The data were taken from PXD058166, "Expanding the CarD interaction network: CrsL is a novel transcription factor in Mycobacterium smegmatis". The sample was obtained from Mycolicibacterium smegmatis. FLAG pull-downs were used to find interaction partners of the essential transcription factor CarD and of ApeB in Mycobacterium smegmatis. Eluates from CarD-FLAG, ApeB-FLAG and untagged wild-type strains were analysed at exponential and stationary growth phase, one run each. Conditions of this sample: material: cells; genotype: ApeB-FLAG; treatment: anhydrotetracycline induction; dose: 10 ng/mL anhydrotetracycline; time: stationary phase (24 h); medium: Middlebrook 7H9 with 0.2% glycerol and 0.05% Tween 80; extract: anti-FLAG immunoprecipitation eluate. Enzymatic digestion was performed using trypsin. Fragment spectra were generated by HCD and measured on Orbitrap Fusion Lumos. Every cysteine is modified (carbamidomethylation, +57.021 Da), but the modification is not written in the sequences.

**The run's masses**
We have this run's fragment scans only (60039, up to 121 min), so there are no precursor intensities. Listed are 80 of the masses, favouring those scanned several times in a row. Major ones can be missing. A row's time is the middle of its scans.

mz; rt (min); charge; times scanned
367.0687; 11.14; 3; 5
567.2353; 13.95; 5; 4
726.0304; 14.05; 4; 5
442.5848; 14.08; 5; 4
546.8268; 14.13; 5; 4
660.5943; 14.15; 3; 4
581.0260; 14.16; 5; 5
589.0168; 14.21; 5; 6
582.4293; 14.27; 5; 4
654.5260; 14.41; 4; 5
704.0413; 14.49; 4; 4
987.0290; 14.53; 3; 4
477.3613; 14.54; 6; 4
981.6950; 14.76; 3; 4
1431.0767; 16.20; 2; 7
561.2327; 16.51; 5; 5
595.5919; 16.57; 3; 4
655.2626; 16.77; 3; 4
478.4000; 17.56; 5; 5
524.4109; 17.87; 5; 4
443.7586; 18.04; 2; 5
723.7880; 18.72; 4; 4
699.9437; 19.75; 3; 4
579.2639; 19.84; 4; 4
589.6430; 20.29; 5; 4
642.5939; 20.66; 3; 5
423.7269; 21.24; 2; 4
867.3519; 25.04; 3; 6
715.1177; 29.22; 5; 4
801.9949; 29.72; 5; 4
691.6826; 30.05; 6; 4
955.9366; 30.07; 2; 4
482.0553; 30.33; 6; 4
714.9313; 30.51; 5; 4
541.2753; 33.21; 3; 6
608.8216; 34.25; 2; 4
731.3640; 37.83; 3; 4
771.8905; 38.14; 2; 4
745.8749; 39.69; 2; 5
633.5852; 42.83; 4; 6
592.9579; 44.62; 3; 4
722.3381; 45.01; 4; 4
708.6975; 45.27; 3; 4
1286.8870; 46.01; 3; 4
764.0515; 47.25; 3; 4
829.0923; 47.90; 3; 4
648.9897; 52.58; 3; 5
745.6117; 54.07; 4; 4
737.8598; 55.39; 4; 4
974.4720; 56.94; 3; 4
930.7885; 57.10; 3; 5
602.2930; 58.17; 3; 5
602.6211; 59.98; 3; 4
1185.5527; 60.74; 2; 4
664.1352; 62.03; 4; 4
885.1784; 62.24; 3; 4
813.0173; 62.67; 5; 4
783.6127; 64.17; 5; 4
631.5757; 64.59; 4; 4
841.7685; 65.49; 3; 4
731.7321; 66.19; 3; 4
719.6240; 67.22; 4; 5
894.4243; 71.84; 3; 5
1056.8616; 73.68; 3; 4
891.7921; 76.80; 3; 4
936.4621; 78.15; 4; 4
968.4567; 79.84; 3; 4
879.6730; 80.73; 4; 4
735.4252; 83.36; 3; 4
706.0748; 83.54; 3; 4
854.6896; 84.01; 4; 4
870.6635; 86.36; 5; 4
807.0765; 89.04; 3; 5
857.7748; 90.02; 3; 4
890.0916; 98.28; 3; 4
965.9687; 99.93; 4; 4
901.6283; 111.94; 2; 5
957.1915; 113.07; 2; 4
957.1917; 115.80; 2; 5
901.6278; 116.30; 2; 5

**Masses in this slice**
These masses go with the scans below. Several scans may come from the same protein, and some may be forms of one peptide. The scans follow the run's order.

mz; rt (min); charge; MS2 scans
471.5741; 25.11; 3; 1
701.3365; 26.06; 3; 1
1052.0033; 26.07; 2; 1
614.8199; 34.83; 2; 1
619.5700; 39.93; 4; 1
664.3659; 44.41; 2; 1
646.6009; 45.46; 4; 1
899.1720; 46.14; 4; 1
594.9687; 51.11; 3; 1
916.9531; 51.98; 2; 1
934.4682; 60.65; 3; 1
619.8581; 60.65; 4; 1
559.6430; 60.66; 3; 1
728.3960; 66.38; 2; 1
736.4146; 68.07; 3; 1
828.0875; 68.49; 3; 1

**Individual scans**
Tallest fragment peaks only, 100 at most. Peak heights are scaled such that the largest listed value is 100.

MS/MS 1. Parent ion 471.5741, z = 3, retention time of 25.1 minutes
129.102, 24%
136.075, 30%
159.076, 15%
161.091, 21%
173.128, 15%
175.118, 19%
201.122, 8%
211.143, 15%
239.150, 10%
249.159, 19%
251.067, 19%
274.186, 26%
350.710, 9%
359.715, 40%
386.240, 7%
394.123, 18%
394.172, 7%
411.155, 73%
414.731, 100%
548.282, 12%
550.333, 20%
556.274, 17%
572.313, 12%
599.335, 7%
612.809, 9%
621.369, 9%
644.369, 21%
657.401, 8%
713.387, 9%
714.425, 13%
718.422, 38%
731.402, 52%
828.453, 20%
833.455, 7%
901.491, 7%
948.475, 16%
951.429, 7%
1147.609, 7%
Call: TSLYDDPAFQKK
Reliability: 0.99
From: Sugar-binding lipoprotein LpqY (lpqY, I7FRI8)
Peak assignments: 129.102 [y1-H2O+] | 136.075 [immonium Y] | 161.091 [a2+] | 359.715 [y6++] | 386.240 [y3-NH3+] | 394.123 [int YDD] | 550.333 [y4+] | 556.274 [y9++] | 572.313 [int PAFQK] | 612.809 [y10++] | 621.369 [y5+] | 718.422 [y6+] | 833.455 [y7+] | 948.475 [y8+]

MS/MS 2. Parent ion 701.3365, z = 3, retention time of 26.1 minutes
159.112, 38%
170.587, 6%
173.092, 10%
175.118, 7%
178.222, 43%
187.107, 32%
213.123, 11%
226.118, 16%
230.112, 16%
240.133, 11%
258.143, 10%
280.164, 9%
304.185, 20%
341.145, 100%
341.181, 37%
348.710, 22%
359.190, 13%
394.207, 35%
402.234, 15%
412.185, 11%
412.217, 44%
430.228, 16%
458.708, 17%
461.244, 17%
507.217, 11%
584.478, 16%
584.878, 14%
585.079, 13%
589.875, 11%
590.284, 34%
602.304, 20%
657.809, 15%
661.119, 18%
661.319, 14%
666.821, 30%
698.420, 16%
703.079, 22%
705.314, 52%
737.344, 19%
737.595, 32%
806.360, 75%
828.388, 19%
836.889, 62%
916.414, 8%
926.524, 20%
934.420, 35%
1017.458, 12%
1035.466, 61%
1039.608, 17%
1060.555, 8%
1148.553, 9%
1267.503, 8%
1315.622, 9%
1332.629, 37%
Call: SVATAPGADPSITQTDENTAR
Reliability: 0.99
From: Sugar-binding lipoprotein LpqY (lpqY, I7FRI8)
Peak assignments: 159.112 [a2+] | 173.092 [int AT] | 175.118 [y1+] | 187.107 [b2+] | 226.118 [int APG] | 230.112 [int TQ] | 240.133 [b3-H2O+] | 258.143 [b3+] | 341.145 [int PGAD] | 341.181 [b4-H2O+] | 359.190 [b4+] | 402.234 [a5+] | 412.217 [b5-H2O+] | 430.228 [b5+] | 458.708 [y8-H2O++] | 461.244 [y4+] | 590.284 [y5+] | 657.809 [y12-H2O++] | 666.821 [y12++] | 705.314 [y6+] | 806.360 [y7+] | 836.889 [y16++] | 916.414 [y8-H2O+] | 934.420 [y8+] | 1017.458 [y9-H2O+] | 1035.466 [y9+] | 1148.553 [y10+] | 1332.629 [y12+]

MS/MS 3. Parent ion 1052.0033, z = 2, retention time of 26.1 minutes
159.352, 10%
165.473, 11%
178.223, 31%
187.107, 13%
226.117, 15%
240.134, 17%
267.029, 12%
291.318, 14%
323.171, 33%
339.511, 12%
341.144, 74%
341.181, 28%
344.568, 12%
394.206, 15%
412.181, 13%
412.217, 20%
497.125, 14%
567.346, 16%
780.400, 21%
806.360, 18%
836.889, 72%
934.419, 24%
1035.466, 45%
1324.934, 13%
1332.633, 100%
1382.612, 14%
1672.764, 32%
Call: SVATAPGADPSITQTDENTAR with an M+1 precursor
Reliability: 0.90
From: Sugar-binding lipoprotein LpqY (lpqY, I7FRI8)
Peak assignments: 187.107 [b2+] | 226.117 [int APG] | 240.134 [b3-H2O+] | 341.144 [int PGAD] | 341.181 [b4-H2O+] | 412.217 [b5-H2O+] | 806.360 [y7+] | 836.889 [y16++] | 934.419 [y8+] | 1035.466 [y9+] | 1332.633 [y12+] | 1672.764 [y16+]

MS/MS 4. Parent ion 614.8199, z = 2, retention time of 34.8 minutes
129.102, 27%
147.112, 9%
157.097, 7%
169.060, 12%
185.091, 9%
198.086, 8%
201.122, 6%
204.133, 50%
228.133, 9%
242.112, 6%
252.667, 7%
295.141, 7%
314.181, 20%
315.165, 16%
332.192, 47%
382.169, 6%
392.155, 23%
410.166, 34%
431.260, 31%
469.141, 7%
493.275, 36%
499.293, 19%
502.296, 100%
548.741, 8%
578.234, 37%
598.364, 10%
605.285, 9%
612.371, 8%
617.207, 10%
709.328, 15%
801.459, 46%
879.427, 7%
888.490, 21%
Call: EGGPSWIAVQGK
Reliability: 0.99
From: Sugar-binding lipoprotein LpqY (lpqY, I7FRI8)
Peak assignments: 129.102 [y1-H2O+] | 147.112 [y1+] | 157.097 [int PS-CO] | 169.060 [b2-H2O+] | 185.091 [int PS] | 204.133 [y2+] | 228.133 [int VQ] | 242.112 [int GPS] | 314.181 [y3-H2O+] | 315.165 [y3-NH3+] | 332.192 [y3+] | 410.166 [b5-H2O+] | 431.260 [y4+] | 493.275 [y9++] | 502.296 [y5+] | 709.328 [b7-H2O+] | 801.459 [y7+] | 879.427 [b9-H2O+] | 888.490 [y8+]

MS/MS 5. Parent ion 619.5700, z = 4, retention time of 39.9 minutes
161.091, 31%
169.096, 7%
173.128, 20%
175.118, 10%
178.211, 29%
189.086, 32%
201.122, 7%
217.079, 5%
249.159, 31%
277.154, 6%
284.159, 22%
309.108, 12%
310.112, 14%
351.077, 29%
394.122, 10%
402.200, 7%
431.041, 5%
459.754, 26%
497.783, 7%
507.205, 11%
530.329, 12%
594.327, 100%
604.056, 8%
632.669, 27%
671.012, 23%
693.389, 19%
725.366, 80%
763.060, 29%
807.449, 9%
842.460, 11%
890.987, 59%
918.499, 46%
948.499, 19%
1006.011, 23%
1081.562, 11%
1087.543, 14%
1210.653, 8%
Call: TSLYDDPAFQKKYPQYEIIR
Reliability: 0.99
From: Sugar-binding lipoprotein LpqY (lpqY, I7FRI8)
Peak assignments: 161.091 [a2+] | 169.096 [int PA] | 173.128 [int SL-CO] | 175.118 [y1+] | 189.086 [b2+] | 201.122 [int SL] | 249.159 [int LY-CO] | 277.154 [int LY] | 284.159 [b3-H2O+] | 394.122 [int YDD] | 459.754 [y7++] | 507.205 [int LYDD] | 530.329 [y4+] | 594.327 [y14+++] | 632.669 [y15+++] | 671.012 [y16+++] | 693.389 [y5+] | 725.366 [y17+++] | 763.060 [y18+++] | 842.460 [y13++] | 890.987 [y14++] | 918.499 [y7+] | 948.499 [y15++] | 1006.011 [y16++] | 1081.562 [y8+] | 1087.543 [y17++]

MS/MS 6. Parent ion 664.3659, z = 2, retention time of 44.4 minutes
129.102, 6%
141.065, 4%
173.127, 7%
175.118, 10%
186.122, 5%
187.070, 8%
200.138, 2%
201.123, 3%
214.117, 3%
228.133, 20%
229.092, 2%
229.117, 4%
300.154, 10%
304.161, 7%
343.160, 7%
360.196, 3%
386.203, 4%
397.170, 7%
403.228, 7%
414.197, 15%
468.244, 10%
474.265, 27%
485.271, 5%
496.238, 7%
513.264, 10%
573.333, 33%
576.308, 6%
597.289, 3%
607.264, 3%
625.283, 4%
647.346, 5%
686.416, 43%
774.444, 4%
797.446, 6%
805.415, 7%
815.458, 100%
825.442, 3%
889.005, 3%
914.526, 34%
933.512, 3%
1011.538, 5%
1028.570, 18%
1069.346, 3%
Call: ADLNVEIVAVER
Reliability: 0.99
From: ATP synthase epsilon chain (atpC, A0R1Z9)
Peak assignments: 175.118 [y1+] | 186.122 [int NV-CO] | 187.070 [b2+] | 200.138 [int LN-CO] | 214.117 [int NV] | 228.133 [int LN] | 229.117 [int DL] | 300.154 [b3+] | 304.161 [y2+] | 343.160 [int DLN] | 386.203 [y3-NH3+] | 397.170 [b4-NH3+] | 403.228 [y3+] | 414.197 [b4+] | 474.265 [y4+] | 485.271 [a5+] | 496.238 [b5-NH3+] | 513.264 [b5+] | 573.333 [y5+] | 625.283 [b6-NH3+] | 686.416 [y6+] | 797.446 [y7-H2O+] | 815.458 [y7+] | 914.526 [y8+] | 1011.538 [y9-NH3+] | 1028.570 [y9+]
Probable second peptide in the scan: SIVHPSYNSNTLNNDIM(ox)LIKLKSAASLNSR [z=5] - 201.123 [b2+] | 576.308 [y5+] | 647.346 [y6+] | 805.415 [y8+] | 933.512 [y9+]

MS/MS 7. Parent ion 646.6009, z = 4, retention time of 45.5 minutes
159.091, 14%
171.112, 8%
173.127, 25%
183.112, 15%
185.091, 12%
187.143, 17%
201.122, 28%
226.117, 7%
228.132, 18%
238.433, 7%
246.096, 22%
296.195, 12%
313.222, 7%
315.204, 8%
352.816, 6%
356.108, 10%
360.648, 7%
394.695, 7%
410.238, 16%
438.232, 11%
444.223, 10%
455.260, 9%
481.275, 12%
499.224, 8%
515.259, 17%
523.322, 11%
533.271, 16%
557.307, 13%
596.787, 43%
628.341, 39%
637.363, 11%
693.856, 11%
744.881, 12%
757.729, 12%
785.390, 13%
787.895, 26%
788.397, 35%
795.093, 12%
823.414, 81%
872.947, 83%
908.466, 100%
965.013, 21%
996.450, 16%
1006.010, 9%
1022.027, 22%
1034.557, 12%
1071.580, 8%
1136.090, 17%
Call: VTLGGLNLAVASTSQHKAEAFEAIR
Reliability: 0.90
From: Sugar-binding lipoprotein LpqY (lpqY, I7FRI8)
Peak assignments: 171.112 [int LG] | 173.127 [a2+] | 183.112 [b2-H2O+] | 201.122 [b2+] | 228.132 [int LN] | 296.195 [b3-H2O+] | 410.238 [b5-H2O+] | 523.322 [b6-H2O+] | 637.363 [b7-H2O+] | 693.856 [y12++] | 787.895 [y14++] | 788.397 [y14++ M+1] | 795.093 [y23+++] | 823.414 [y15++] | 872.947 [y16++] | 908.466 [y17++] | 965.013 [y18++] | 1022.027 [y19++] | 1034.557 [y9+]

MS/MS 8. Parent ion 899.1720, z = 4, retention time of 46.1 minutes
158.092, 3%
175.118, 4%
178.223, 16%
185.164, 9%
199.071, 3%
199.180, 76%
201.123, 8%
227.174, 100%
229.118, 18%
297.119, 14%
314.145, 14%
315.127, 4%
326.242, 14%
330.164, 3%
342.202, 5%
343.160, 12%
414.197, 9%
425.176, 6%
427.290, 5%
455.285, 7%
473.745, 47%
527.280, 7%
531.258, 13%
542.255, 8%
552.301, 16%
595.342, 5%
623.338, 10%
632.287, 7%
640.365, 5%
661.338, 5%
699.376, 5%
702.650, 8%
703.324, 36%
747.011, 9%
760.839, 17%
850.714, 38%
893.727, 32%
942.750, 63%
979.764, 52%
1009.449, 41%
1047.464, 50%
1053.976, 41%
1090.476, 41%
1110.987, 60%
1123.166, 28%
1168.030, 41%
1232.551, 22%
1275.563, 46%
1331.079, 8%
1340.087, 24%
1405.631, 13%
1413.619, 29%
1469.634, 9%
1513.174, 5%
Call: ILVENAQFESEIDADAAKEDAASDDERTAAWGR
Reliability: 0.99
From: ATP synthase epsilon chain (atpC, A0R1Z9)
Peak assignments: 158.092 [y1-NH3+] | 175.118 [y1+] | 199.180 [a2+] | 201.123 [int VE-CO] | 227.174 [b2+] | 229.118 [int VE] | 297.119 [int ENA-H2O] | 314.145 [int NAQ] | 315.127 [int ENA] | 326.242 [b3+] | 330.164 [int SEI] | 342.202 [int LVE] | 343.160 [int VEN] | 414.197 [int VENA] | 427.290 [a4+] | 455.285 [b4+] | 473.745 [y8++] | 531.258 [y9++] | 552.301 [b5-NH3+] | 623.338 [b6-NH3+] | 632.287 [y11++] | 640.365 [b6+] | 661.338 [y6+] | 702.650 [y20+++] | 703.324 [y13++] | 760.839 [y14++] | 850.714 [y24+++] | 893.727 [y25+++] | 942.750 [y26+++] | 1009.449 [y19-NH3++] | 1110.987 [y21++] | 1123.166 [y31+++] | 1275.563 [y24++] | 1331.079 [y25-H2O++] | 1340.087 [y25++] | 1405.631 [y13+] | 1413.619 [y26++] | 1513.174 [y28++]

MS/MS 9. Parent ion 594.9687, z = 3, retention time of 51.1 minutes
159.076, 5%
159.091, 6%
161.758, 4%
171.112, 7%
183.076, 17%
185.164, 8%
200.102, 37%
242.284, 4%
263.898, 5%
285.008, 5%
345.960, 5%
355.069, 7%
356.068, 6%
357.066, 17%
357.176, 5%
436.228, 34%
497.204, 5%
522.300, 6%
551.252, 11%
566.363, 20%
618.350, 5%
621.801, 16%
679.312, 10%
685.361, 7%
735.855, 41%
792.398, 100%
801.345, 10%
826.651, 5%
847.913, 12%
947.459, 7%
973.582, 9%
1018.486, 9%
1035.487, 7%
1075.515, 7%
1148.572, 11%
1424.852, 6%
Call: AQILDRVWSYDFGGR
Reliability: 0.99
From: DNA-binding response regulator (MSMEG_4990, A0R253)
Peak assignments: 159.091 [immonium W] | 183.076 [b2-NH3+] | 200.102 [b2+] | 436.228 [y4+] | 551.252 [y5+] | 621.801 [y10++] | 679.312 [y11++] | 735.855 [y12++] | 792.398 [y13++] | 801.345 [y7+] | 847.913 [y14-NH3++]

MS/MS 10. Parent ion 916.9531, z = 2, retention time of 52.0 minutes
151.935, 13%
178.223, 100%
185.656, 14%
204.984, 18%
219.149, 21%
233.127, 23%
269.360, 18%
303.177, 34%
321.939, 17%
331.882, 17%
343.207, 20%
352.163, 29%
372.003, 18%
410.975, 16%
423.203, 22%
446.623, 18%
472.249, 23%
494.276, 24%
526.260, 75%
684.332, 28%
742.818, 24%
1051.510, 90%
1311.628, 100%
Call: VFGFAPYPGVNPDEPAR
Reliability: 0.90
From: Sugar-binding lipoprotein LpqY (lpqY, I7FRI8)
Peak assignments: 219.149 [a2+] | 343.207 [y3+] | 352.163 [int FGF] | 423.203 [int FGFA] | 472.249 [y4+] | 526.260 [y10++] | 684.332 [y6+] | 1051.510 [y10+] | 1311.628 [y12+]

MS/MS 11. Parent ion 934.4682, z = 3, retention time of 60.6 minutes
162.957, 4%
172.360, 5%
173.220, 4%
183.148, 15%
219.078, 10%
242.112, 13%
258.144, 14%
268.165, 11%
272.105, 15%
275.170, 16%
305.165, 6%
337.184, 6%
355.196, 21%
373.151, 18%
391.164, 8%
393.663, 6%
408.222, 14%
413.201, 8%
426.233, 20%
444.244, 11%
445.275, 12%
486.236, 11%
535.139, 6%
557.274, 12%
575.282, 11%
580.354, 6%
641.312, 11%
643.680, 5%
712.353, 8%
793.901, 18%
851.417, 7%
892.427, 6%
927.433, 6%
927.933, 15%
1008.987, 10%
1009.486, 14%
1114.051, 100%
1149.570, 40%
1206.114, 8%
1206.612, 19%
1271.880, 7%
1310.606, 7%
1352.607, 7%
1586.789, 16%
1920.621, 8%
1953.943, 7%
Call: MSATLAPISDIDPERTADELTEAVQK
Reliability: 0.90
From: Sugar-binding lipoprotein LpqY (lpqY, I7FRI8)
Peak assignments: 219.078 [b2+] | 258.144 [y2-NH3+] | 272.105 [b3-H2O+] | 275.170 [y2+] | 373.151 [b4-H2O+] | 391.164 [b4+] | 413.201 [int PISD] | 445.275 [y4+] | 486.236 [b5-H2O+] | 557.274 [b6-H2O+] | 575.282 [b6+] | 641.312 [int PISDID] | 793.901 [y14++] | 851.417 [y15++] | 1008.987 [y18++] | 1009.486 [y18++ M+1] | 1114.051 [y20++] | 1149.570 [y21++] | 1206.114 [y22++] | 1206.612 [y22++ M+1] | 1586.789 [y14+]

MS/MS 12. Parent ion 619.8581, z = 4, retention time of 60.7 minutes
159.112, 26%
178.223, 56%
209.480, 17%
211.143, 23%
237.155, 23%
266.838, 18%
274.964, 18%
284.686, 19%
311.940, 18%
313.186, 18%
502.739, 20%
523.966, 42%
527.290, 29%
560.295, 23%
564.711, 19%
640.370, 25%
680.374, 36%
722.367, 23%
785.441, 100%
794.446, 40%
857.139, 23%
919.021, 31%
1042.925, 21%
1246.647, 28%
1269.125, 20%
Call: LREQIPGLPLLLLTAKDSVEDR
Reliability: 0.90
From: DNA-binding response regulator (MSMEG_4990, A0R253)
Peak assignments: 211.143 [int IP] | 523.966 [y14+++] | 527.290 [b4+] | 640.370 [b5+] | 680.374 [y12++] | 785.441 [y14++] | 794.446 [b7+] | 919.021 [y17++] | 1246.647 [y11+]

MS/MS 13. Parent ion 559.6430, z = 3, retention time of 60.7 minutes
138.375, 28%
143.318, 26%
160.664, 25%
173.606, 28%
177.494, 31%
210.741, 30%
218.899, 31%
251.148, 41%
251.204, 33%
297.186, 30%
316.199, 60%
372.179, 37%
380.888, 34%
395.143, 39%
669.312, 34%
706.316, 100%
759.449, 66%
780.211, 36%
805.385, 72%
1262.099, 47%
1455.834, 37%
Call: HIPLVAQLVDDAMVR
Reliability: 0.90
From: ATP synthase epsilon chain (atpC, A0R1Z9)
Peak assignments: 251.148 [b2+] | 316.199 [b6++] | 706.316 [y6+] | 759.449 [b7+] | 805.385 [y7+]

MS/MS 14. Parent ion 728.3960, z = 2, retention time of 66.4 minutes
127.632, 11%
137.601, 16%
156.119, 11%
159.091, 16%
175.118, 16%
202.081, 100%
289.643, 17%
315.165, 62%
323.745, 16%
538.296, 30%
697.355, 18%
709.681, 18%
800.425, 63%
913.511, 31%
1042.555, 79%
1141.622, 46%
Call: SNIVELYVSYLR
Reliability: 0.99
From: DNA-binding response regulator (MSMEG_4990, A0R253)
Peak assignments: 175.118 [y1+] | 202.081 [b2+] | 315.165 [b3+] | 538.296 [y4+] | 800.425 [y6+] | 913.511 [y7+] | 1042.555 [y8+] | 1141.622 [y9+]

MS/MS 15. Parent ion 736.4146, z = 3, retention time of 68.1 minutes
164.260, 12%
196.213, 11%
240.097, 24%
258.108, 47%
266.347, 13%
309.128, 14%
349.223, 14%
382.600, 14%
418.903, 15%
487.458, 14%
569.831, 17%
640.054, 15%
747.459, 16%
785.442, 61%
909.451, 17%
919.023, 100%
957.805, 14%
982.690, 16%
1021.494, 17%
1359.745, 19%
Relative to scan 12, this peptide measures about 269.18 Da lighter. The peaks in common include that scan's y14++ and y17++. Moved by the same mass: that scan's b4+ to 258.108 (b2+ here).
Call: EQIPGLPLLLLTAKDSVEDR
Reliability: 0.60
Other contenders: other, probability 0.40
From: DNA-binding response regulator (MSMEG_4990, A0R253), if the peptide is right
Peak assignments: 240.097 [b2-H2O+] | 258.108 [b2+] | 785.442 [y14++] | 919.023 [y17++] | 1359.745 [y12+]

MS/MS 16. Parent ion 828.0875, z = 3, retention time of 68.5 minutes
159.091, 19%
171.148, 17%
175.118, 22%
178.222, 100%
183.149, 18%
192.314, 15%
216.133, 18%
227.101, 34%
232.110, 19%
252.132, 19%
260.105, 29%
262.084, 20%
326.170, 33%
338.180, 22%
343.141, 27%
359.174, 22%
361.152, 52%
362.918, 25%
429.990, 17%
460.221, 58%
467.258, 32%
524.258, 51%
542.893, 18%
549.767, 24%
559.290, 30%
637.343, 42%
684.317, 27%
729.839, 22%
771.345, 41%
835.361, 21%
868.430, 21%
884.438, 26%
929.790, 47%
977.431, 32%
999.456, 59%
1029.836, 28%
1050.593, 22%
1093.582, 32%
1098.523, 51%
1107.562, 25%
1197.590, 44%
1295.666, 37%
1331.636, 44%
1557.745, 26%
Call: WQDELYAAPITTNTQLLWYR
Reliability: 0.90
From: Sugar-binding lipoprotein LpqY (lpqY, I7FRI8)
Peak assignments: 159.091 [immonium W] | 175.118 [y1+] | 338.180 [y2+] | 524.258 [y3+] | 637.343 [y4+] | 835.361 [b6+] | 977.431 [b8+] | 1093.582 [y8+] | 1295.666 [y10+]

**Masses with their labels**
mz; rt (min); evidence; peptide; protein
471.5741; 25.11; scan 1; TSLYDDPAFQKK; lpqY
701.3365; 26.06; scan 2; SVATAPGADPSITQTDENTAR; lpqY
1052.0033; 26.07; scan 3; SVATAPGADPSITQTDENTAR with an M+1 precursor; lpqY
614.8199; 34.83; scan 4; EGGPSWIAVQGK; lpqY
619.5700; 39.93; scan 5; TSLYDDPAFQKKYPQYEIIR; lpqY
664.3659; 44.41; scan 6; ADLNVEIVAVER; atpC
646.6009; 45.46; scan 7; VTLGGLNLAVASTSQHKAEAFEAIR; lpqY
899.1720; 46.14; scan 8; ILVENAQFESEIDADAAKEDAASDDERTAAWGR; atpC
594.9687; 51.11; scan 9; AQILDRVWSYDFGGR; DNA-binding response regulator (A0R253)
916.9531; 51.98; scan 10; VFGFAPYPGVNPDEPAR; lpqY
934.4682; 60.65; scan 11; MSATLAPISDIDPERTADELTEAVQK; lpqY
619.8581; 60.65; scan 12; LREQIPGLPLLLLTAKDSVEDR; DNA-binding response regulator (A0R253)
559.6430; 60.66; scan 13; HIPLVAQLVDDAMVR; atpC
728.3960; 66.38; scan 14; SNIVELYVSYLR; DNA-binding response regulator (A0R253)
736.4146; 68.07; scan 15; EQIPGLPLLLLTAKDSVEDR (uncertain); DNA-binding response regulator (A0R253), if the peptide is right
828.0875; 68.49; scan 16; WQDELYAAPITTNTQLLWYR; lpqY

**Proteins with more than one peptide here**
- Scans 1, 2, 3, 4, 5, 7, 10, 11 and 16: 8 peptides of Sugar-binding lipoprotein LpqY (lpqY, I7FRI8). These scans cover residues 142-161, 185-196, 245-265, 333-374, 396-415 and 437-462 of its 471 residues.
- Scans 6, 8 and 13: 3 peptides of ATP synthase epsilon chain (atpC, A0R1Z9). These scans cover residues 2-13, 38-52 and 79-111 of its 121 residues.
- Scans 9, 12 and 14: 3 peptides of DNA-binding response regulator (MSMEG_4990, A0R253). These scans cover residues 89-110 and 198-224 of its 249 residues. Scan 15 may belong here too.